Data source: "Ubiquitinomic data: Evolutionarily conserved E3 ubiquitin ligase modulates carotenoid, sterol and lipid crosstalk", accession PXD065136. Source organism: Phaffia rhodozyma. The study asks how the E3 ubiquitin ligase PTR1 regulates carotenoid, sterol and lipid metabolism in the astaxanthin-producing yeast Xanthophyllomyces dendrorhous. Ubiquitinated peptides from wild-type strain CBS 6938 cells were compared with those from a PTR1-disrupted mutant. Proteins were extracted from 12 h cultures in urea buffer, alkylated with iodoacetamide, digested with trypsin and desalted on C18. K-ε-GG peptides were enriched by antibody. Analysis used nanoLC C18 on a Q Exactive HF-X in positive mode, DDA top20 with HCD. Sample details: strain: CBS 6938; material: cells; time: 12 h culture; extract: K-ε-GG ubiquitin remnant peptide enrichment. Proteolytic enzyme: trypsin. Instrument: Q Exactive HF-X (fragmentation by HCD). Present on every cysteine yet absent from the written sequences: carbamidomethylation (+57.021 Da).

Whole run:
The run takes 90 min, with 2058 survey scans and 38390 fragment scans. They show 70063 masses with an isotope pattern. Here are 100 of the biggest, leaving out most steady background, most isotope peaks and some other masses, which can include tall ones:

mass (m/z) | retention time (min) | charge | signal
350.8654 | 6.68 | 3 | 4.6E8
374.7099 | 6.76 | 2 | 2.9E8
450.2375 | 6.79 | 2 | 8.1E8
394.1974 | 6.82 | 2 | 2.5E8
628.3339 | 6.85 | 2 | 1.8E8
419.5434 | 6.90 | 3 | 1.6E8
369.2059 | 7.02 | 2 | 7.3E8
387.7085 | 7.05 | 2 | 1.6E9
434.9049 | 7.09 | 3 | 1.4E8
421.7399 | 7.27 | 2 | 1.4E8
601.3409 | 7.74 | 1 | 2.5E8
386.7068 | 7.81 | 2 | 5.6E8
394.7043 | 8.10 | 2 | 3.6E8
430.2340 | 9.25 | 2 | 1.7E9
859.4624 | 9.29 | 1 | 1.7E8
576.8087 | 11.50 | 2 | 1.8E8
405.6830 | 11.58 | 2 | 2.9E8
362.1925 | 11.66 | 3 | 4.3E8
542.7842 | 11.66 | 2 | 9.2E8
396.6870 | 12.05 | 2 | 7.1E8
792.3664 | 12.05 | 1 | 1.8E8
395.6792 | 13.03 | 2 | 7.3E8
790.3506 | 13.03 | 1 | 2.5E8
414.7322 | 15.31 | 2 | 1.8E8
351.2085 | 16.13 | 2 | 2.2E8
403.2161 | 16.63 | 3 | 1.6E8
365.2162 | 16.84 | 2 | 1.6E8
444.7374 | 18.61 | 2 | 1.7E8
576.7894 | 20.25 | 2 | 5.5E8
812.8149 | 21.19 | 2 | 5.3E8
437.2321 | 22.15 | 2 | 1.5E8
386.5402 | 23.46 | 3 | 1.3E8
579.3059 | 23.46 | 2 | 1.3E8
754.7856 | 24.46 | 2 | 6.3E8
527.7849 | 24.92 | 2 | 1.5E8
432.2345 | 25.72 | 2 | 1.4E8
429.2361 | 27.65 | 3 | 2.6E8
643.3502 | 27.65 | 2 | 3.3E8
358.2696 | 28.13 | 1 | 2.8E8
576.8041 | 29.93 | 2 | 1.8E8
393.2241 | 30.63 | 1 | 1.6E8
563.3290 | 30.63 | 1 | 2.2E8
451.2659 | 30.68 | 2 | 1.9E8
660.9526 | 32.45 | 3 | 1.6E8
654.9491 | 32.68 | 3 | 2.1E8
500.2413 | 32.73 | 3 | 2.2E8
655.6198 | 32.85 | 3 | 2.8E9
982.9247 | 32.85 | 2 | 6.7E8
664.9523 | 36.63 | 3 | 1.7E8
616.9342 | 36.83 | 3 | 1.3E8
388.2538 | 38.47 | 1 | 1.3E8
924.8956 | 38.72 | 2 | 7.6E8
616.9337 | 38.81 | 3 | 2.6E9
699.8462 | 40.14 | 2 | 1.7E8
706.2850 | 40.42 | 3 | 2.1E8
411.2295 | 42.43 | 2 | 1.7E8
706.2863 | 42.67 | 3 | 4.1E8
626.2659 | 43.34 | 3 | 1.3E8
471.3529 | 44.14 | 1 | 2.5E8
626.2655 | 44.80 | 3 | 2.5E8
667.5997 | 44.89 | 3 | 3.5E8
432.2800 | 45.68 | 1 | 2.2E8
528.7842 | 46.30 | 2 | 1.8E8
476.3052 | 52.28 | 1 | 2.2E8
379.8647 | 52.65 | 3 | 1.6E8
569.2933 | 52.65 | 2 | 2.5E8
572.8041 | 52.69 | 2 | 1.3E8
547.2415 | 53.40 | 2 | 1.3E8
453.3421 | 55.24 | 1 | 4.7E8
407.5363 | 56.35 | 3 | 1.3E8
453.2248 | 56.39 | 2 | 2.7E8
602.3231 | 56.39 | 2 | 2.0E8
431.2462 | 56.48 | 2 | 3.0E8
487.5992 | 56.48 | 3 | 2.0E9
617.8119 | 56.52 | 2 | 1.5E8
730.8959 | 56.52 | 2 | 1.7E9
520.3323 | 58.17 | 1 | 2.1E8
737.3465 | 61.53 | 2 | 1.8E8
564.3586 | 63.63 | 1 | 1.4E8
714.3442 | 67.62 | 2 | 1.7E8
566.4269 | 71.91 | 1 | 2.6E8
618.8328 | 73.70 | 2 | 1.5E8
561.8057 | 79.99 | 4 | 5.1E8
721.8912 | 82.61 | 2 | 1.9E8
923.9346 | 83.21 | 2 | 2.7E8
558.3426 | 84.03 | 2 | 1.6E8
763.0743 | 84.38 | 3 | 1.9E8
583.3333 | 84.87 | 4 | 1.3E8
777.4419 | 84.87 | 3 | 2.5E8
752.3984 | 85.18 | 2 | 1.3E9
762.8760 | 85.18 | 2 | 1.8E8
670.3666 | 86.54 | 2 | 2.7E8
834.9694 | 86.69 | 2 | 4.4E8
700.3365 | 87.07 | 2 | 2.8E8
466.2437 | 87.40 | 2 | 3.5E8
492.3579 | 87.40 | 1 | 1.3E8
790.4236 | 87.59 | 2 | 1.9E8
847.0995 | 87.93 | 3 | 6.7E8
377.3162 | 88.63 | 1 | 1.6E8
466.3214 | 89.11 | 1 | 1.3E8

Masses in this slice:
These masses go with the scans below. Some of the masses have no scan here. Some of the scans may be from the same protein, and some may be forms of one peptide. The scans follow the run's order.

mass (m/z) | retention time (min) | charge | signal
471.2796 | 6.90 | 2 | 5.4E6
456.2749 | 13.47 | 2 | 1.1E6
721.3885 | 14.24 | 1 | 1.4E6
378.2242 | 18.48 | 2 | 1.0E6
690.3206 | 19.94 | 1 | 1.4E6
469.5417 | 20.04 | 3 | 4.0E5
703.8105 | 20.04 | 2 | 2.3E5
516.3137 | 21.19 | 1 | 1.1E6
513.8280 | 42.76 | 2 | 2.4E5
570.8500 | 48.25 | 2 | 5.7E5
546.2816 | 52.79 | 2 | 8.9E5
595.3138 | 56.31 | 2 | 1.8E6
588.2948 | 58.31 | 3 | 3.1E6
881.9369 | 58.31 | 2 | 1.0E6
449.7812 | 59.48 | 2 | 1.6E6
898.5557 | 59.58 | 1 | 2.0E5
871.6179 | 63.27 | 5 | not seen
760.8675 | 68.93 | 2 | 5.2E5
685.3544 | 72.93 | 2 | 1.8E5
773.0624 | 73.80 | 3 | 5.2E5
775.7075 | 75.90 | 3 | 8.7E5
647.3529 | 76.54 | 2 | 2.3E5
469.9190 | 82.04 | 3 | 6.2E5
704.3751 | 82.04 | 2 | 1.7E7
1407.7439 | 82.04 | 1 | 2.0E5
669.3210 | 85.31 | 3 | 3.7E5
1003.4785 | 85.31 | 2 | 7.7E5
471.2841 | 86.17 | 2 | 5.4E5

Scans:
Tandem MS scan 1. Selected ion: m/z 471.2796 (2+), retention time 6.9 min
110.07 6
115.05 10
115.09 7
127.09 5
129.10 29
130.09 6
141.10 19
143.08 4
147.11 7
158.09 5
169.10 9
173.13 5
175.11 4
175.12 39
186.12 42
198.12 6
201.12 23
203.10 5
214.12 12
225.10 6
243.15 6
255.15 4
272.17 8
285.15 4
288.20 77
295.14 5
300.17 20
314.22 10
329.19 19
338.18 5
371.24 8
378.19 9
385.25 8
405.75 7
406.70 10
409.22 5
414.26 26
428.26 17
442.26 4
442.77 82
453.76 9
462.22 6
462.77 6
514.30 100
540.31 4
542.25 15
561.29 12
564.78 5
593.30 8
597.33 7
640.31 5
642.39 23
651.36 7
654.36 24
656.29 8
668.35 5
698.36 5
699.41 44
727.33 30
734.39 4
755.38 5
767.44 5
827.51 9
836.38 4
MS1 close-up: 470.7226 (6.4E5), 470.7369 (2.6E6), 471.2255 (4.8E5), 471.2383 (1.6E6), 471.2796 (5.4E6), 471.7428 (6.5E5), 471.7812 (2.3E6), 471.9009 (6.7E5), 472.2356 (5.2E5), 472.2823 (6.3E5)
Sequence: K[+114.0429]GKPELR
How sure: 99%
Also possible: none
Protein: 60s ribosomal protein l23 (A0A0F7SES1, Phaffia rhodozyma)
Labelled peaks: 158.09 y1-NH3+ | 175.12 y1+ | 272.17 a2+ | 288.20 y2+ | 300.17 b2+ | 428.26 b3+ | 462.77 p-NH3++ | 514.30 y4+ | 642.39 y5+ | 654.36 b5+ | 699.41 y6+ | 767.44 b6+

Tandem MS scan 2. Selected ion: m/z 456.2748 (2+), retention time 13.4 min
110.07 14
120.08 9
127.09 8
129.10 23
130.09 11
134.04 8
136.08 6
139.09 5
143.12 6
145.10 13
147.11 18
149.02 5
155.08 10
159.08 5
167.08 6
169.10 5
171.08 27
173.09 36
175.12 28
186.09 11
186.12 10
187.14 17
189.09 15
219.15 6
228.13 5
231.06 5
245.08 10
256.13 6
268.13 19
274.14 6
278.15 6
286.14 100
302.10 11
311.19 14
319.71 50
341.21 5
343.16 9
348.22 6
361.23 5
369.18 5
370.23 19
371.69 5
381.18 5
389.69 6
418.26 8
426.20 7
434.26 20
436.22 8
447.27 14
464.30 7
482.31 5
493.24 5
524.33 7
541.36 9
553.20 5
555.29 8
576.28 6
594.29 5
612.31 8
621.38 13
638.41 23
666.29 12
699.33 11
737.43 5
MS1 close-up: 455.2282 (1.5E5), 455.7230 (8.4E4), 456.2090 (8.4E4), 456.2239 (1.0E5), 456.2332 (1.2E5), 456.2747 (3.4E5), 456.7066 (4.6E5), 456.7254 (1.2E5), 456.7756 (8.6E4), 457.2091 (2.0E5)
Sequence: TATPPLRR
How sure: 50%
Also possible: something unlisted - 50%
Protein: Protein kinase sch9 (A0A0F7SGV1, Phaffia rhodozyma), if the peptide is right
Labelled peaks: 145.10 a2+ | 155.08 b2-H2O+ | 173.09 b2+ | 175.12 y1+ | 256.13 b3-H2O+ | 274.14 b3+ | 311.19 y5-NH3++ | 319.71 y5++ | 361.23 y6-H2O++ | 370.23 y6++ | 447.27 p-H2O++ | 464.30 int(PPLR) | 524.33 y4-NH3+ | 541.36 y4+ | 621.38 y5-NH3+ | 638.41 y5+ | 737.43 b7+

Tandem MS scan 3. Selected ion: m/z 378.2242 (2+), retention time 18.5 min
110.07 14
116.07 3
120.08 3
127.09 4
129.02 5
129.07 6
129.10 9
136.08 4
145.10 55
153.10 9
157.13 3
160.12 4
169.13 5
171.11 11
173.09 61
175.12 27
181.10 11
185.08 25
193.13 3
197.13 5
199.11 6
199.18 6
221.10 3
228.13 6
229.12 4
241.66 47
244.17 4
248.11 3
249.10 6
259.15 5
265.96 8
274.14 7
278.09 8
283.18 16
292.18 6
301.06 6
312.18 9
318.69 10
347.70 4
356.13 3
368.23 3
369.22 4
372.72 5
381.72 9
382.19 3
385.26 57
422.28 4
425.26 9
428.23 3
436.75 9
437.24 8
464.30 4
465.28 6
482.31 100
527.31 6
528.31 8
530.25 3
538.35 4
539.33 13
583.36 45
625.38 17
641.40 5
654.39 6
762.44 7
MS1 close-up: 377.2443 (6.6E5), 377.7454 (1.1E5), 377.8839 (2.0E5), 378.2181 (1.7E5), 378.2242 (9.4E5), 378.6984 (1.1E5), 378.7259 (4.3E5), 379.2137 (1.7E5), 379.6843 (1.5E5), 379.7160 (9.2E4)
Sequence: TATPPLR
How sure: 99%
Also possible: none
Protein: Protein kinase sch9 (A0A0F7SGV1, Phaffia rhodozyma)
Labelled peaks: 145.10 a2+ | 171.11 int(TP-CO) | 173.09 b2+ | 175.12 y1+ | 181.10 int(TP-H2O) | 199.11 int(TP) | 241.66 y4++ | 274.14 b3+ | 283.18 y5-H2O++ | 292.18 y5++ | 318.69 y6-H2O++ | 368.23 y3-NH3+ | 369.22 p-H2O++ | 385.26 y3+ | 464.30 y4-H2O+ | 465.28 y4-NH3+ | 482.31 y4+ | 583.36 y5+ | 654.39 y6+
Probably co-isolated: GAIQHSIIHR (3+), giving 129.07 b2+ | 312.18 y2+ | 425.26 y3+ | 538.35 y4+ | 625.38 y5+ | 762.44 y6+

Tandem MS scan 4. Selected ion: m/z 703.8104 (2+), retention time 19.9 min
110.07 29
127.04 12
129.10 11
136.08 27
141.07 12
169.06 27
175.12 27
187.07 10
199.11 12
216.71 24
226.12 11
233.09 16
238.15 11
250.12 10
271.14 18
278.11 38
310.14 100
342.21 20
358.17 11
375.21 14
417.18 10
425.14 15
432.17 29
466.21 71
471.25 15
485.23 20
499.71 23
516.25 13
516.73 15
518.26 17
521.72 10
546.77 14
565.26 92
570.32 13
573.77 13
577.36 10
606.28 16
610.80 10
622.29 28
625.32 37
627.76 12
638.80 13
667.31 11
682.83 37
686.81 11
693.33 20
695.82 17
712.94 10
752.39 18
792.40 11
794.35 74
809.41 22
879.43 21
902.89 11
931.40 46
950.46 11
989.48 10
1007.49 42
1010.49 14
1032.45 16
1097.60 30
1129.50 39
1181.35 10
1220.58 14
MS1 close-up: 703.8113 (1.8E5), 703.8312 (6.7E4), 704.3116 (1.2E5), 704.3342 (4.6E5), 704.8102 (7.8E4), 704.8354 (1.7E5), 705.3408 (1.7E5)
Sequence: YNPTHGMSTQDR
How sure: 99%
Also possible: none
Protein: Complex 1 LYR protein (A0A0F7SLI0, Phaffia rhodozyma)
Labelled peaks: 110.07 imm H | 136.08 imm Y | 175.12 y1+ | 250.12 a2+ | 278.11 b2+ | 432.17 int(STQD) | 466.21 y8++ | 516.73 y9++ | 565.26 y10++ | 606.28 y5+ | 794.35 y7+ | 931.40 y8+ | 1032.45 y9+ | 1129.50 y10+

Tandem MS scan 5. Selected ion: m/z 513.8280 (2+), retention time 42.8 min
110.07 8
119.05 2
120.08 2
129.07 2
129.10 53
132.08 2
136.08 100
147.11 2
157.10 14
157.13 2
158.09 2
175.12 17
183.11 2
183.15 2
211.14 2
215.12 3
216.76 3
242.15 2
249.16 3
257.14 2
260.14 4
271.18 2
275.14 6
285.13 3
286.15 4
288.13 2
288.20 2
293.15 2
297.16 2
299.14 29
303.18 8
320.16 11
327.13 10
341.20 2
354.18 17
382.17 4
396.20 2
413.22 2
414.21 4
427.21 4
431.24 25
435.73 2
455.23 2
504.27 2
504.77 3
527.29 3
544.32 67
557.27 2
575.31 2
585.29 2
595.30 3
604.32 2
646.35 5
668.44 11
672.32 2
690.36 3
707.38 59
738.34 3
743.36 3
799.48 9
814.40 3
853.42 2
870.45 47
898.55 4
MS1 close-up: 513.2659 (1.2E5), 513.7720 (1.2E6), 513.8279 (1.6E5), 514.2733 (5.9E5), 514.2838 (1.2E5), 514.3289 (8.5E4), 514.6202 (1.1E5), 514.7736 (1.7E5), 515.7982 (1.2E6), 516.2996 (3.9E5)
Sequence: KVMPAVIIR
How sure: 90%
Also possible: none
Protein: 60s ribosomal protein l23 (A0A0F7SES1, Phaffia rhodozyma)
Labelled peaks: 158.09 y1-NH3+ | 175.12 y1+ | 211.14 b2-NH3+ | 271.18 y2-NH3+ | 288.20 y2+ | 341.20 b3-H2O+ | 668.44 y6+ | 799.48 y7+ | 898.55 y8+
Probably co-isolated: GVYYLQQR (2+), giving 157.10 b2+ | 303.18 y2+ | 320.16 b3+ | 431.24 y3+ | 544.32 y4+ | 707.38 y5+ | 870.45 y6+

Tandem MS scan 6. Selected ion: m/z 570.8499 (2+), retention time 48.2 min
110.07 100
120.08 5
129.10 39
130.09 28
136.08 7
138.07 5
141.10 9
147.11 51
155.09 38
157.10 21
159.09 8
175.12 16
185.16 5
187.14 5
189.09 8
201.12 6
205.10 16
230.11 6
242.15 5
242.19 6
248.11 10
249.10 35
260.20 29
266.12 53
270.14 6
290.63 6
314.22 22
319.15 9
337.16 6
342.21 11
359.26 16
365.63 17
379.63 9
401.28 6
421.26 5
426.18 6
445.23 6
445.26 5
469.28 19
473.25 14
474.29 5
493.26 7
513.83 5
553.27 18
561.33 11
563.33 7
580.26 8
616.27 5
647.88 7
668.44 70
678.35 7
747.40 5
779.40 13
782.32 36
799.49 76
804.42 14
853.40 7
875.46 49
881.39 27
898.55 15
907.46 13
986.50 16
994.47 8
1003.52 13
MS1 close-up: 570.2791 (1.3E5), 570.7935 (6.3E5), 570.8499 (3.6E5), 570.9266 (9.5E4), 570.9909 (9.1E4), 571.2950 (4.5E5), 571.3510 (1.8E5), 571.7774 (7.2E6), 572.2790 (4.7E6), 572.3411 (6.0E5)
Against scan 5, the neutral mass is about 114.04 Da heavier. The peaks in common include that scan's y1+, y6+, y7+ and y8+.
Sequence: K[+114.0429]VMPAVIIR
How sure: 99%
Also possible: none
Protein: 60s ribosomal protein l23 (A0A0F7SES1, Phaffia rhodozyma)
Labelled peaks: 175.12 y1+ | 314.22 a2+ | 342.21 b2+ | 401.28 y3+ | 445.26 a3+ | 473.25 b3+ | 668.44 y6+ | 799.49 y7+ | 898.55 y8+
Probably co-isolated: HQAGWSDVLK (2+), giving 147.11 y1+ | 260.20 y2+ | 266.12 b2+ | 337.16 b3+ | 359.26 y3+ | 474.29 y4+ | 561.33 y5+ | 580.26 b5+ | 747.40 y6+ | 782.32 b7+ | 804.42 y7+ | 875.46 y8+ | 881.39 b8+ | 994.47 b9+ | 1003.52 y9+

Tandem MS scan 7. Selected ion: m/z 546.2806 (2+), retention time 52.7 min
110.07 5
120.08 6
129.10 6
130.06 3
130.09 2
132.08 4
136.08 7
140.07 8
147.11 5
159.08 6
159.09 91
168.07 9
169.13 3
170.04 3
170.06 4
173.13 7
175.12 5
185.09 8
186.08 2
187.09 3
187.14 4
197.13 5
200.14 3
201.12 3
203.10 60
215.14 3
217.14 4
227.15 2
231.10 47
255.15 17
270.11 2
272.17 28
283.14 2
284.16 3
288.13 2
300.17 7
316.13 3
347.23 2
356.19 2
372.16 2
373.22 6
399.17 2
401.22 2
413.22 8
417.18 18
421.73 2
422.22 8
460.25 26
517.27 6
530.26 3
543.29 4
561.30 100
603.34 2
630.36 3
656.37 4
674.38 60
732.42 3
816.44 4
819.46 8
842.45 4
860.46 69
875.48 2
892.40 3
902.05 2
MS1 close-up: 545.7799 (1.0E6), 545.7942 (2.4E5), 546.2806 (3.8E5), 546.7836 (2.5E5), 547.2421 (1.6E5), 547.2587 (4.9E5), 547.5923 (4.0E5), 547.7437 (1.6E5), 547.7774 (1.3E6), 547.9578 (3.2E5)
Sequence: TEWLTSTPR picked at isotope +1
How sure: 99%
Also possible: none
Protein: Protein kinase sch9 (A0A0F7SGV1, Phaffia rhodozyma)
Labelled peaks: 159.09 imm W | 175.12 y1+ | 187.14 int(LT-CO) | 197.13 int(LT-H2O) | 203.10 a2+ | 215.14 int(LT) | 231.10 b2+ | 255.15 y2-NH3+ | 272.17 y2+ | 288.13 int(EW-CO) | 300.17 int(WL) | 316.13 int(EW) | 356.19 y3-NH3+ | 373.22 y3+ | 399.17 b3-H2O+ | 401.22 int(WLT) | 417.18 b3+ | 421.73 y7-H2O++ | 422.22 y7-NH3++ | 460.25 y4+ | 530.26 b4+ | 543.29 y5-H2O+ | 561.30 y5+ | 656.37 y6-H2O+ | 674.38 y6+ | 842.45 y7-H2O+ | 860.46 y7+

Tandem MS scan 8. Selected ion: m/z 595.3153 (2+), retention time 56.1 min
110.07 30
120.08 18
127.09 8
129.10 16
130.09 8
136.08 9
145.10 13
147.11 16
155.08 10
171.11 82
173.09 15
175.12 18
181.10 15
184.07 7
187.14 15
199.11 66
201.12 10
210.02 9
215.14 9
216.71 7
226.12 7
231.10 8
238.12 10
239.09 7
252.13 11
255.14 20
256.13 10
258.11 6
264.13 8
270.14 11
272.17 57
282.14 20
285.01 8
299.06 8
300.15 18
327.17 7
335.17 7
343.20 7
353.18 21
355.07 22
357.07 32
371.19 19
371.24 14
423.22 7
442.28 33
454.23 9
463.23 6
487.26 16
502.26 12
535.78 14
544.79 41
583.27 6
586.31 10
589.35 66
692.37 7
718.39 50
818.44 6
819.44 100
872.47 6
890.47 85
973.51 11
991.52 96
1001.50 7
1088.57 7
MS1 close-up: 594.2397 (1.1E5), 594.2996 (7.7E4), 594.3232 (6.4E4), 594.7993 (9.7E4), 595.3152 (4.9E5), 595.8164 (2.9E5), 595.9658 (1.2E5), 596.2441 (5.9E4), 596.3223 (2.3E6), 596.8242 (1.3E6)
Sequence: TPTATEFAVPR
How sure: 99%
Also possible: none
Protein: Protein kinase sch9 (A0A0F7SGV1, Phaffia rhodozyma)
Labelled peaks: 120.08 imm F | 145.10 int(TA-CO) | 155.08 int(TA-H2O) | 171.11 a2+ | 173.09 int(TA) | 175.12 y1+ | 181.10 b2-H2O+ | 199.11 b2+ | 231.10 int(TE) | 252.13 int(PTA-H2O) | 255.14 y2-NH3+ | 270.14 int(PTA) | 272.17 y2+ | 282.14 b3-H2O+ | 300.15 b3+ | 343.20 a4+ | 353.18 b4-H2O+ | 371.19 b4+ | 371.24 y3+ | 442.28 y4+ | 454.23 b5-H2O+ | 487.26 y9-H2O++ | 535.78 y10-H2O++ | 544.79 y10++ | 583.27 b6-H2O+ | 586.31 p-H2O++ | 589.35 y5+ | 718.39 y6+ | 819.44 y7+ | 872.47 y8-H2O+ | 890.47 y8+ | 973.51 y9-H2O+ | 991.52 y9+ | 1088.57 y10+

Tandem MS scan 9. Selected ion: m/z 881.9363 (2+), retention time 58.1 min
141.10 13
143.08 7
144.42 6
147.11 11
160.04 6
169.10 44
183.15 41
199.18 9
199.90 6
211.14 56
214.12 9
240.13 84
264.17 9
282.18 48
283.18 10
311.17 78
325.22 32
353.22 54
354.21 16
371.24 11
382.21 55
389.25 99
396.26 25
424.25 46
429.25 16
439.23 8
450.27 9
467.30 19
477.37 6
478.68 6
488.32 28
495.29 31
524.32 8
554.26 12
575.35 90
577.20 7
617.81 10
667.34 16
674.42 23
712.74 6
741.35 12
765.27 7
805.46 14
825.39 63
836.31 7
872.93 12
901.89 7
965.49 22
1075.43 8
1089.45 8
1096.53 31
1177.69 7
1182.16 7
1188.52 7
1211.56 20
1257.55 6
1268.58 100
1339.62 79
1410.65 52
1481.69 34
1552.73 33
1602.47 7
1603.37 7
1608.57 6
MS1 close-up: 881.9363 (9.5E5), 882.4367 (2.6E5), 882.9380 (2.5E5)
Sequence: LPAAAAGDMCMVSVK[+114.0429]K
How sure: 99%
Also possible: none
Protein: 60s ribosomal protein l23 (A0A0F7SES1, Phaffia rhodozyma)
Labelled peaks: 141.10 int(PA-CO) | 143.08 int(AA) | 147.11 y1+ | 169.10 int(PA) | 183.15 a2+ | 211.14 b2+ | 214.12 int(AAA) | 240.13 int(PAA) | 264.17 b3-H2O+ | 282.18 b3+ | 311.17 int(PAAA) | 325.22 a4+ | 353.22 b4+ | 371.24 y2-H2O+ | 382.21 int(PAAAA) | 389.25 y2+ | 396.26 a5+ | 424.25 b5+ | 429.25 int(SVK[+114.0429]) | 439.23 int(PAAAAG) | 467.30 a6+ | 488.32 y3+ | 495.29 b6+ | 575.35 y4+ | 667.34 b8+ | 674.42 y5+ | 741.35 y13++ | 805.46 y6+ | 825.39 y15++ | 872.93 p-H2O++ | 965.49 y7+ | 1089.45 b11+ | 1096.53 y8+ | 1188.52 b12+ | 1211.56 y9+ | 1257.55 b13-H2O+ | 1268.58 y10+ | 1339.62 y11+ | 1410.65 y12+ | 1481.69 y13+ | 1552.73 y14+

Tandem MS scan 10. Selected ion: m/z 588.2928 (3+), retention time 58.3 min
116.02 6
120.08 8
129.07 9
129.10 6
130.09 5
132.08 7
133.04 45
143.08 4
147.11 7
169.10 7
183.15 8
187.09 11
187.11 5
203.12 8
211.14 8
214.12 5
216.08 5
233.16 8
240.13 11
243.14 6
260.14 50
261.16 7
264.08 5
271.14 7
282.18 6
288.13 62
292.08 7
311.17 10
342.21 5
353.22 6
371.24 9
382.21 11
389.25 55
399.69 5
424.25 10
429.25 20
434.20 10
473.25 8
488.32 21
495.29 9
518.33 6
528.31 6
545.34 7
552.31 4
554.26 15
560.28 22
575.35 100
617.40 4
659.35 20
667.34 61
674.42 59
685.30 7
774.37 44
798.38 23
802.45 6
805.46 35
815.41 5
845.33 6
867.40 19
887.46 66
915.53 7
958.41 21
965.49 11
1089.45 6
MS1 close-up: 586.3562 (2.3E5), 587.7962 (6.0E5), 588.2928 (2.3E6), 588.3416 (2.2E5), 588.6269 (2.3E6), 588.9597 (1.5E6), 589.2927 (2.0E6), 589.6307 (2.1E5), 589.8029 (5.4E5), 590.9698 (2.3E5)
The same neutral mass as scan 9, at another charge and at about the same time. The peaks in common include that scan's b11+, y1+, y2+, y3+, y4+, y5+, y6+ and y7+.
Sequence: LPAAAAGDMCMVSVK[+114.0429]K
How sure: 98%
Also possible: none
Protein: 60s ribosomal protein l23 (A0A0F7SES1, Phaffia rhodozyma)
Labelled peaks: 129.07 int(AG) | 129.10 y1-H2O+ | 130.09 y1-NH3+ | 133.04 imm C(cam) | 143.08 int(AA) | 147.11 y1+ | 169.10 int(PA) | 183.15 a2+ | 187.11 int(VS) | 211.14 b2+ | 214.12 int(AAA) | 240.13 int(PAA) | 264.08 int(MC-CO) | 271.14 int(AAAG) | 282.18 b3+ | 292.08 int(MC) | 311.17 int(PAAA) | 342.21 int(VK[+114.0429]) | 353.22 b4+ | 371.24 y2-H2O+ | 382.21 int(PAAAA) | 389.25 y2+ | 424.25 b5+ | 429.25 int(SVK[+114.0429]) | 488.32 y3+ | 495.29 b6+ | 528.31 int(VSVK[+114.0429]) | 552.31 b7+ | 575.35 y4+ | 667.34 b8+ | 674.42 y5+ | 798.38 b9+ | 805.46 y6+ | 958.41 b10+ | 965.49 y7+ | 1089.45 b11+
Probably co-isolated: TWIDVSGSGPR (2+), giving 288.13 b2+ | 473.25 y5+ | 560.28 y6+ | 659.35 y7+ | 774.37 y8+ | 887.46 y9+

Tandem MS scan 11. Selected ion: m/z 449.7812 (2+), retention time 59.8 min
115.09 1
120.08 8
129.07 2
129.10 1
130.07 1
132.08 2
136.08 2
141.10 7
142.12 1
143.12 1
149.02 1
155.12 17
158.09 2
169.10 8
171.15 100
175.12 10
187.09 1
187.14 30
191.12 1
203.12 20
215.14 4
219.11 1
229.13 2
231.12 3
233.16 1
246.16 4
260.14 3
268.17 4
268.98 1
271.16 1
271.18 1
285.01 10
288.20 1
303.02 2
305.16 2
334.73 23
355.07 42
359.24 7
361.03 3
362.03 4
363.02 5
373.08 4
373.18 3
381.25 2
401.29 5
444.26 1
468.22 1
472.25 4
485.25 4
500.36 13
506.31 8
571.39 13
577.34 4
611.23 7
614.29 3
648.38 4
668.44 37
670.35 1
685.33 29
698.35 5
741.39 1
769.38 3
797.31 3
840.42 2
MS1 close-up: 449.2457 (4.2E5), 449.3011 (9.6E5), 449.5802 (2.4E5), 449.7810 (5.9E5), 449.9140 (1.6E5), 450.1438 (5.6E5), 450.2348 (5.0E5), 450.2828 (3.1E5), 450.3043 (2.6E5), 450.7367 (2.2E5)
Compared with scan 5, this peptide measures about 128.09 Da lighter. Recurring here: that scan's y1+, y2+ and y6+.
Sequence: VMPAVIIR
How sure: 99%
Also possible: none
Protein: 60s ribosomal protein l23 (A0A0F7SES1, Phaffia rhodozyma)
Labelled peaks: 158.09 y1-NH3+ | 175.12 y1+ | 203.12 a2+ | 231.12 b2+ | 268.17 int(PAV) | 271.18 y2-NH3+ | 288.20 y2+ | 334.73 y6++ | 381.25 int(PAVI) | 401.29 y3+ | 500.36 y4+ | 571.39 y5+ | 668.44 y6+

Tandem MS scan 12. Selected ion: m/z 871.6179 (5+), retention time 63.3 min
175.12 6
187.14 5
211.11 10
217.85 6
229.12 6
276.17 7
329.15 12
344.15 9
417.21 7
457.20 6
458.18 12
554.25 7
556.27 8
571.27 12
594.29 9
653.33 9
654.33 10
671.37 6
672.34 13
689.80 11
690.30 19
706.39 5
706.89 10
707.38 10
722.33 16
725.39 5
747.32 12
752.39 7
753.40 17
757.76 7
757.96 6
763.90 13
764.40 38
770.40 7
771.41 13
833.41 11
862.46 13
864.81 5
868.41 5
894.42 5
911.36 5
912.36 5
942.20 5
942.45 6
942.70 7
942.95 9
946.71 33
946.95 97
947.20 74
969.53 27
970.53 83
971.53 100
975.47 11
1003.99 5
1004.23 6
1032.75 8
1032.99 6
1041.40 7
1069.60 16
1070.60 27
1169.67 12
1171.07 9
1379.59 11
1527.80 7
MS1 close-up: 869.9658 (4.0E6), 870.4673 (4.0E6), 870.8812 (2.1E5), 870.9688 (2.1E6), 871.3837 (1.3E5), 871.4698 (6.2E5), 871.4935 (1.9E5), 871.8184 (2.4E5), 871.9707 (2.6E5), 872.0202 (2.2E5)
Sequence: [+42.0106]-SVDNLPLNK[+114.0429]GESHTGSEPIQRPVPSDPSSSDHPPAYETR
How sure: 60%
Also possible: something unlisted - 40%
Protein: DUF7330 domain-containing protein (A0A0F7SG32, Phaffia rhodozyma), if the peptide is right
Labelled peaks: 175.12 y1+ | 211.11 b2-H2O+ | 229.12 b2+ | 276.17 y2+ | 344.15 b3+ | 417.21 y7++ | 458.18 b4+ | 571.27 b5+ | 653.33 b11-H2O++ | 722.33 y13++ | 833.41 y7+

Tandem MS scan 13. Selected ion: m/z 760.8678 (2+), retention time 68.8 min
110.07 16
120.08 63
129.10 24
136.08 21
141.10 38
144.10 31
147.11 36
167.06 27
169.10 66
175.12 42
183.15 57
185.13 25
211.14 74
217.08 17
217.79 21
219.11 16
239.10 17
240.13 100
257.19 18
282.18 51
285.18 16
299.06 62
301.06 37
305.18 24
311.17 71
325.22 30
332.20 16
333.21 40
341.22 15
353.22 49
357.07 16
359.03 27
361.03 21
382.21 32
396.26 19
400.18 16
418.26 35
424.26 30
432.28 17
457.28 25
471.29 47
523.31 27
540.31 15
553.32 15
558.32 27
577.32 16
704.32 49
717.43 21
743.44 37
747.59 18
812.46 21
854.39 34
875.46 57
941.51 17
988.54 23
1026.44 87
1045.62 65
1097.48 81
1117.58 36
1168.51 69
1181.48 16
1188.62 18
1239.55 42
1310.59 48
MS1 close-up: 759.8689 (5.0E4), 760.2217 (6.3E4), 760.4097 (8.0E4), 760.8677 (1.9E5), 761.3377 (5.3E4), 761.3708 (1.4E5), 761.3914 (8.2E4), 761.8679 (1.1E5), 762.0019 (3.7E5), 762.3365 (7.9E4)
Against scan 10, the neutral mass is about 242.14 Da lighter. Shared peaks include scan 10's b2+, b3+, b4+, b5+ and y1+. Moved by the same mass: that scan's y4+ to 333.21 (y3+ here), y5+ to 432.28 (y4+ here).
Sequence: LPAAAAGDMCMVSVK
How sure: 99%
Also possible: none
Protein: 60s ribosomal protein l23 (A0A0F7SES1, Phaffia rhodozyma)
Labelled peaks: 129.10 y1-H2O+ | 147.11 y1+ | 183.15 a2+ | 211.14 b2+ | 240.13 int(PAA) | 282.18 b3+ | 311.17 int(PAAA) | 325.22 a4+ | 333.21 y3+ | 353.22 b4+ | 382.21 int(PAAAA) | 396.26 a5+ | 424.26 b5+ | 432.28 y4+ | 704.32 y14++ | 854.39 y7+ | 1026.44 y9+ | 1097.48 y10+ | 1168.51 y11+ | 1239.55 y12+ | 1310.59 y13+

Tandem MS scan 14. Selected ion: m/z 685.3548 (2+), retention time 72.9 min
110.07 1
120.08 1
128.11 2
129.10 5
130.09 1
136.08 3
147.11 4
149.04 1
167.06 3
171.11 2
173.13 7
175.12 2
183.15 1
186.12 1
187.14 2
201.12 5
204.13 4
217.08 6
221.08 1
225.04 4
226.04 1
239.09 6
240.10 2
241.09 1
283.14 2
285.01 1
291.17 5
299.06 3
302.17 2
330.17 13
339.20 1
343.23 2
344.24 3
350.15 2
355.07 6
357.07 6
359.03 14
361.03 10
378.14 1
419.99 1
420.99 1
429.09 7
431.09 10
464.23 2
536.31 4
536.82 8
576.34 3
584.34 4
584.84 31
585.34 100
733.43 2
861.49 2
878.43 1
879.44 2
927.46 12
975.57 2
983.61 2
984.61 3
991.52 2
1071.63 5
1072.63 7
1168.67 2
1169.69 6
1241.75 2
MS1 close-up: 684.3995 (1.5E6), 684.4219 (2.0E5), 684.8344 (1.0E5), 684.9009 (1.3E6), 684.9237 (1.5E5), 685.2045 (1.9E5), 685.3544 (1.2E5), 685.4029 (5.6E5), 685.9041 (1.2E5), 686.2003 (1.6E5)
Sequence: TDLLPGQTFYSK
How sure: 90%
Also possible: none
Protein: methionyl-tRNA formyltransferase (A0A0F7SKK1, Phaffia rhodozyma)
Labelled peaks: 120.08 imm F | 129.10 y1-H2O+ | 130.09 y1-NH3+ | 136.08 imm Y | 147.11 y1+ | 217.08 b2+ | 302.17 a3+ | 330.17 b3+ | 464.23 y8++ | 927.46 y8+

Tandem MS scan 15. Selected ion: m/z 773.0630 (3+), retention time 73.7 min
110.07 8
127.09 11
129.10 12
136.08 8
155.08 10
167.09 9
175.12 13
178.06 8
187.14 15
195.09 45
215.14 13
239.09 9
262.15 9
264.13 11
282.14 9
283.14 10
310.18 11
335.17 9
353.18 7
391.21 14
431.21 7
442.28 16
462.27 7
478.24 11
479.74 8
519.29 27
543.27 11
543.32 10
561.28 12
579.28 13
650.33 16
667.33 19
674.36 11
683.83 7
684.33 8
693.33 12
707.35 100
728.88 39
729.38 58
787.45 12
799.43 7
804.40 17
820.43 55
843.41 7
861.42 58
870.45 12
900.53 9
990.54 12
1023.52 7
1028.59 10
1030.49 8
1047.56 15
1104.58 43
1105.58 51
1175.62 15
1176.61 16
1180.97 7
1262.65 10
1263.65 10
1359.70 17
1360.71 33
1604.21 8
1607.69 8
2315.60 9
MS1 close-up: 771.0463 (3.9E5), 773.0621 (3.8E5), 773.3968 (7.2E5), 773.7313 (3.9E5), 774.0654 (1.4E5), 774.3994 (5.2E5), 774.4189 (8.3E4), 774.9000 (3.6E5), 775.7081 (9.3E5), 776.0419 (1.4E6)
Sequence: GHPVSTPGAGPPSAGGGLLGMGSISR
How sure: 99%
Also possible: none
Protein: Protein kinase sch9 (A0A0F7SGV1, Phaffia rhodozyma)
Labelled peaks: 110.07 imm H | 127.09 int(PG-CO) | 155.08 int(PG) | 167.09 a2+ | 175.12 y1+ | 195.09 b2+ | 262.15 y2+ | 264.13 int(PPS-H2O) | 282.14 int(PPS) | 283.14 int(PGAG) | 353.18 int(PPSA) | 391.21 b4+ | 431.21 b10++ | 462.27 y4+ | 478.24 b5+ | 479.74 b11++ | 519.29 y5+ | 561.28 b6-H2O+ | 579.28 b6+ | 650.33 y6+ | 683.83 b17-H2O++ | 684.33 b17-H2O++ isotope | 707.35 y7+ | 728.88 y16++ | 729.38 y16++ isotope | 804.40 b9+ | 820.43 y8+ | 843.41 b10-H2O+ | 861.42 b10+ | 990.54 y10+ | 1047.56 y11+ | 1104.58 y12+ | 1105.58 y12+ isotope | 1175.62 y13+ | 1262.65 y14+ | 1263.65 y14+ isotope | 1359.70 y15+

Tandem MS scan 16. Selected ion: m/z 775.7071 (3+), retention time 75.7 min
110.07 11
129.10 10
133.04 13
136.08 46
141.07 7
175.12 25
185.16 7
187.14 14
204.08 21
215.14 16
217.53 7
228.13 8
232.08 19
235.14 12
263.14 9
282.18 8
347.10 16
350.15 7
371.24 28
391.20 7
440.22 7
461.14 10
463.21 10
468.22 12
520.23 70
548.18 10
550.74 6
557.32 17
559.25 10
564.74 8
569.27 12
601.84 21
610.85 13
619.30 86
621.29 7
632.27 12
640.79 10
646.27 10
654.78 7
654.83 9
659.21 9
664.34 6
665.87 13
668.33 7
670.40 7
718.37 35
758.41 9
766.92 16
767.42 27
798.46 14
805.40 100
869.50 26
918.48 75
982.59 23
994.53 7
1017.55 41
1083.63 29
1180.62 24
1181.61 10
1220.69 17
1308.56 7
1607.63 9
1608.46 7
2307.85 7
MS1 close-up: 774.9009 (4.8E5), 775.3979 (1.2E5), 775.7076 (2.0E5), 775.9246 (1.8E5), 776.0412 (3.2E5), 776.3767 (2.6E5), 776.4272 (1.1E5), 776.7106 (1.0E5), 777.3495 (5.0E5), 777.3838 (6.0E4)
Sequence: CADNSGAK[+114.0429]NLYVISVVGCGAR
How sure: 99%
Also possible: none
Protein: 60s ribosomal protein l23 (A0A0F7SES1, Phaffia rhodozyma)
Labelled peaks: 133.04 a1+ | 136.08 imm Y | 175.12 y1+ | 204.08 a2+ | 228.13 int(NL) | 232.08 b2+ | 235.14 int(YV-CO) | 263.14 int(YV) | 347.10 b3+ | 391.20 int(NLY) | 461.14 b4+ | 463.21 y4+ | 520.23 y5+ | 548.18 b5+ | 564.74 b10-NH3++ | 619.30 y6+ | 646.27 b11-NH3++ | 654.78 b11++ | 659.21 b7-NH3+ | 718.37 y7+ | 805.40 y8+ | 918.48 y9+ | 1017.55 y10+ | 1180.62 y11+ | 1308.56 b11+

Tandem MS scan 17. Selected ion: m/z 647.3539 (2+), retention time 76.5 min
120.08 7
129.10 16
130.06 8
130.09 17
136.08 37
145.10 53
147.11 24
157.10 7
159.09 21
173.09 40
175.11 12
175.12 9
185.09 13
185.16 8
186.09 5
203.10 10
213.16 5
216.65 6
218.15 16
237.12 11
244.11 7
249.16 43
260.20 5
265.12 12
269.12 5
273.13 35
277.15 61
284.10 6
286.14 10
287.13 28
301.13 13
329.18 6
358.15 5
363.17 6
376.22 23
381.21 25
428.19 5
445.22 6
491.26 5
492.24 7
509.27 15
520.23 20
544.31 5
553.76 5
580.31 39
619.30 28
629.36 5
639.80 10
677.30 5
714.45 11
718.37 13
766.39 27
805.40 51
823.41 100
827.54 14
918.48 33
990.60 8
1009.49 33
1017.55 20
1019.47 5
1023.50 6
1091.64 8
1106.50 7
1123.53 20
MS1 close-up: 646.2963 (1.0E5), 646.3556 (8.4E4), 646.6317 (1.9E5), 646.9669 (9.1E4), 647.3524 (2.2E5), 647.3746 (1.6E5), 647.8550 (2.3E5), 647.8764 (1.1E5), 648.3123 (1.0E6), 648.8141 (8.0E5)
Relative to scan 16, the neutral mass is about 1031.41 Da lighter. Shared peaks include that scan's y1+, y5+, y6+, y7+, y8+, y9+ and y10+. Shifted by that mass: scan 16's b11+ to 277.15 (b2+ here).
Sequence: LYVISVVGCGAR
How sure: 99%
Also possible: none
Protein: 60s ribosomal protein l23 (A0A0F7SES1, Phaffia rhodozyma)
Labelled peaks: 136.08 imm Y | 175.12 y1+ | 249.16 a2+ | 277.15 b2+ | 376.22 b3+ | 520.23 y5+ | 619.30 y6+ | 718.37 y7+ | 805.40 y8+ | 918.48 y9+ | 1017.55 y10+

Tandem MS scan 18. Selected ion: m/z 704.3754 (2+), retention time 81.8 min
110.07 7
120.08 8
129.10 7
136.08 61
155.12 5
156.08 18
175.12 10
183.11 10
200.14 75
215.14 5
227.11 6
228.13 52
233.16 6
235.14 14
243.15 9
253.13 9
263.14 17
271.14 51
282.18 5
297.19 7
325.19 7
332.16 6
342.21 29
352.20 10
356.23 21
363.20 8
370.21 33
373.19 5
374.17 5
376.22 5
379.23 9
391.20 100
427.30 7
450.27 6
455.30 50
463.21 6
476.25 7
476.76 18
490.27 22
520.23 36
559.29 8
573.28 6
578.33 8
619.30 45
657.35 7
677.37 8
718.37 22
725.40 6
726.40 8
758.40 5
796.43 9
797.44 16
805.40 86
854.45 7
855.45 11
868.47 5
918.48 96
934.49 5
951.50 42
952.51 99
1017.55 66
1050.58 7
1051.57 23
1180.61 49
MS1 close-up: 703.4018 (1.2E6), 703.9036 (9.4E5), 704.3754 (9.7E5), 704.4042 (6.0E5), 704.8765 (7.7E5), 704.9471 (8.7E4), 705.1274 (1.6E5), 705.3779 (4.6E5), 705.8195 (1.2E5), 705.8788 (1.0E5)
Relative to scan 17, the neutral mass is about 114.04 Da heavier. Recurring here: that scan's y1+, y5+, y6+, y7+, y8+, y9+ and y10+. Shifted by that mass: that scan's b2+ to 391.20 (b3+ here), b3+ to 490.27 (b4+ here).
Sequence: NLYVISVVGCGAR
How sure: 99%
Also possible: none
Protein: 60s ribosomal protein l23 (A0A0F7SES1, Phaffia rhodozyma)
Labelled peaks: 136.08 imm Y | 175.12 y1+ | 200.14 a2+ | 228.13 b2+ | 235.14 int(YV-CO) | 263.14 int(YV) | 363.20 a3+ | 373.19 b3-H2O+ | 374.17 b3-NH3+ | 376.22 int(LYV) | 391.20 b3+ | 463.21 y4+ | 490.27 b4+ | 520.23 y5+ | 619.30 y6+ | 718.37 y7+ | 805.40 y8+ | 918.48 y9+ | 1017.55 y10+ | 1180.61 y11+

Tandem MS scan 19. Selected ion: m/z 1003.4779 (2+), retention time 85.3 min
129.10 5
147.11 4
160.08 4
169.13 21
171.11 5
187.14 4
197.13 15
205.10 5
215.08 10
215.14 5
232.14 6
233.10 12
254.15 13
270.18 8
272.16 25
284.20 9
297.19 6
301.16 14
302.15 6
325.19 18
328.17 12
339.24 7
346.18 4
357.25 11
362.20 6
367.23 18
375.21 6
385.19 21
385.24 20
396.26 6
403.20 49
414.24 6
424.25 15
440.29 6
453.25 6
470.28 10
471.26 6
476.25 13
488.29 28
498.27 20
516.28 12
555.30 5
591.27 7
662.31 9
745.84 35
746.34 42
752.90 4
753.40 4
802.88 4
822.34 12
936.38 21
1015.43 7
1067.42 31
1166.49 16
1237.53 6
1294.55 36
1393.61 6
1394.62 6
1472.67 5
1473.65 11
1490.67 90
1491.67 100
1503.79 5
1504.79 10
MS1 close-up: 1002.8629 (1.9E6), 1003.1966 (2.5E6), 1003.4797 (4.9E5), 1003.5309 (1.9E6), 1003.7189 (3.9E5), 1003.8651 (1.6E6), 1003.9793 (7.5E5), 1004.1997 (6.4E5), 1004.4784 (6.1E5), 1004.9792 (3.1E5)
Sequence: MTLGLPVGAVMNCADNSGAK
How sure: 99%
Also possible: none
Protein: 60s ribosomal protein l23 (A0A0F7SES1, Phaffia rhodozyma)
Labelled peaks: 129.10 y1-H2O+ | 147.11 y1+ | 169.13 int(PV-CO) | 171.11 int(LG) | 187.14 int(TL-CO) | 197.13 int(PV) | 205.10 a2+ | 215.08 b2-H2O+ | 215.14 int(TL) | 233.10 b2+ | 254.15 int(PVG) | 272.16 int(TLG) | 284.20 int(LGL) | 302.15 int(AVM) | 325.19 int(PVGA) | 328.17 b3-H2O+ | 346.18 b3+ | 362.20 y4+ | 367.23 int(GLPV) | 375.21 a4+ | 385.19 b4-H2O+ | 385.24 int(TLGL) | 403.20 b4+ | 424.25 int(PVGAV) | 476.25 y5+ | 488.29 a5+ | 498.27 b5-H2O+ | 516.28 b5+ | 555.30 int(PVGAVM) | 591.27 y6+ | 662.31 y7+ | 745.84 y15++ | 746.34 y15++ isotope | 822.34 y8+ | 936.38 y9+ | 1067.42 y10+ | 1166.49 y11+ | 1237.53 y12+ | 1294.55 y13+ | 1393.61 y14+ | 1394.62 y14+ isotope | 1472.67 y15-H2O+ | 1473.65 y15-NH3+ | 1490.67 y15+ | 1491.67 y15+ isotope

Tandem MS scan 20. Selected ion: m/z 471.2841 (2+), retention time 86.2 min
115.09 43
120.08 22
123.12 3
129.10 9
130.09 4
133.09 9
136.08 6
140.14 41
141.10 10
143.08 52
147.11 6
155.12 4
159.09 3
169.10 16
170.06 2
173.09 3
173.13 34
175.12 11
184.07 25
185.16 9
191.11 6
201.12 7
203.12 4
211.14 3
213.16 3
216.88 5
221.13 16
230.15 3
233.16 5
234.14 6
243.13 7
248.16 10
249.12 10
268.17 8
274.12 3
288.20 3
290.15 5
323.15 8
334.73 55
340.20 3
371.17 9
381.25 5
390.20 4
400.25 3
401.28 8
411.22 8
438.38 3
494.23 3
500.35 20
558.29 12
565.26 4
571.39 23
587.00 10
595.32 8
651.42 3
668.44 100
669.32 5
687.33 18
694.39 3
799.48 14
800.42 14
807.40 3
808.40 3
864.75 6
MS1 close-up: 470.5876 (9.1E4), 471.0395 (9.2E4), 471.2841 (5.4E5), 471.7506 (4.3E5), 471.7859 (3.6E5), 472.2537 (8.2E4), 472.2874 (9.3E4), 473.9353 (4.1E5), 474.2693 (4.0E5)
Relative to scan 11, this peptide measures about 43.01 Da heavier. Recurring here: that scan's y1+, y2+, y3+, y4+, y5+, y6+ and y6++. Shifted by that mass: that scan's b2+ to 274.12.
Sequence: [+43.0058]-VMPAVIIR
How sure: 85%
Also possible: something unlisted - 15%
Protein: 60s ribosomal protein l23 (A0A0F7SES1, Phaffia rhodozyma)
Labelled peaks: 115.09 a1+ | 141.10 int(PA-CO) | 143.08 b1+ | 169.10 int(PA) | 175.12 y1+ | 185.16 int(VI-CO) | 213.16 int(VI) | 268.17 int(PAV) | 274.12 b2+ | 288.20 y2+ | 334.73 y6++ | 371.17 b3+ | 381.25 int(PAVI) | 400.25 y7++ | 401.28 y3+ | 500.35 y4+ | 571.39 y5+ | 651.42 y6-NH3+ | 668.44 y6+ | 799.48 y7+

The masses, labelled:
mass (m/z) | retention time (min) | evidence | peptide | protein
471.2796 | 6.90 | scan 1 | K[+114.0429]GKPELR | 60s ribosomal protein l23 (A0A0F7SES1)
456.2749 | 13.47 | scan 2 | TATPPLRR (only a guess) | Protein kinase sch9 (A0A0F7SGV1), if the peptide is right
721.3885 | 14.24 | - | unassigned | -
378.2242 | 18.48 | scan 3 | TATPPLR | Protein kinase sch9 (A0A0F7SGV1)
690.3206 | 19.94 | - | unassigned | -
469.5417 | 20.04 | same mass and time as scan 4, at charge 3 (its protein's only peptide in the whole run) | YNPTHGMSTQDR | Complex 1 LYR protein (A0A0F7SLI0) (rests on one peptide)
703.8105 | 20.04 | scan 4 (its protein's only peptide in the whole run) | YNPTHGMSTQDR | Complex 1 LYR protein (A0A0F7SLI0) (rests on one peptide)
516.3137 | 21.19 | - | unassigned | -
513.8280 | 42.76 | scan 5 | KVMPAVIIR | 60s ribosomal protein l23 (A0A0F7SES1)
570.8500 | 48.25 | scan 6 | K[+114.0429]VMPAVIIR | 60s ribosomal protein l23 (A0A0F7SES1)
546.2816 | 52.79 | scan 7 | TEWLTSTPR picked at isotope +1 | Protein kinase sch9 (A0A0F7SGV1)
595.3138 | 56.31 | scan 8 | TPTATEFAVPR | Protein kinase sch9 (A0A0F7SGV1)
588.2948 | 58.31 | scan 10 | LPAAAAGDMCMVSVK[+114.0429]K | 60s ribosomal protein l23 (A0A0F7SES1)
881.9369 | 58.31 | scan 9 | LPAAAAGDMCMVSVK[+114.0429]K | 60s ribosomal protein l23 (A0A0F7SES1)
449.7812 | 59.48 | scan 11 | VMPAVIIR | 60s ribosomal protein l23 (A0A0F7SES1)
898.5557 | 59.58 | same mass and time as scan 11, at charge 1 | VMPAVIIR | 60s ribosomal protein l23 (A0A0F7SES1)
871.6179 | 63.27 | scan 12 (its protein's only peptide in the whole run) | [+42.0106]-SVDNLPLNK[+114.0429]GESHTGSEPIQRPVPSDPSSSDHPPAYETR (uncertain) | DUF7330 domain-containing protein (A0A0F7SG32), if the peptide is right (rests on one peptide)
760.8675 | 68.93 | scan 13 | LPAAAAGDMCMVSVK | 60s ribosomal protein l23 (A0A0F7SES1)
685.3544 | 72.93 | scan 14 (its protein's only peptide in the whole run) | TDLLPGQTFYSK | methionyl-tRNA formyltransferase (A0A0F7SKK1) (rests on one peptide)
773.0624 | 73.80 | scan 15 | GHPVSTPGAGPPSAGGGLLGMGSISR | Protein kinase sch9 (A0A0F7SGV1)
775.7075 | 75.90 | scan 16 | CADNSGAK[+114.0429]NLYVISVVGCGAR | 60s ribosomal protein l23 (A0A0F7SES1)
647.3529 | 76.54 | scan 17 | LYVISVVGCGAR | 60s ribosomal protein l23 (A0A0F7SES1)
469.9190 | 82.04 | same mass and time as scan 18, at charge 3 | NLYVISVVGCGAR | 60s ribosomal protein l23 (A0A0F7SES1)
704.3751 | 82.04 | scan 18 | NLYVISVVGCGAR | 60s ribosomal protein l23 (A0A0F7SES1)
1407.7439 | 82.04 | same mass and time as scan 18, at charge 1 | NLYVISVVGCGAR | 60s ribosomal protein l23 (A0A0F7SES1)
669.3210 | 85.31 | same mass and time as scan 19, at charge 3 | MTLGLPVGAVMNCADNSGAK | 60s ribosomal protein l23 (A0A0F7SES1)
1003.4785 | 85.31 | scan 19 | MTLGLPVGAVMNCADNSGAK | 60s ribosomal protein l23 (A0A0F7SES1)
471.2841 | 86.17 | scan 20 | [+43.0058]-VMPAVIIR | 60s ribosomal protein l23 (A0A0F7SES1)

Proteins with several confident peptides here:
- Scans 1, 5, 6, 9, 10, 11, 13, 16, 17, 18, 19 and 20: 9 peptides of 60s ribosomal protein l23 (A0A0F7SES1, Phaffia rhodozyma). These scans cover residues 16-48, 52-73 and 75-83 of its 140 residues.
- Scans 3, 7, 8 and 15: 4 peptides of Protein kinase sch9 (A0A0F7SGV1, Phaffia rhodozyma). These scans cover residues 59-69, 95-101, 213-238 and 275-283 of its 797 residues. Scan 2 may belong here too.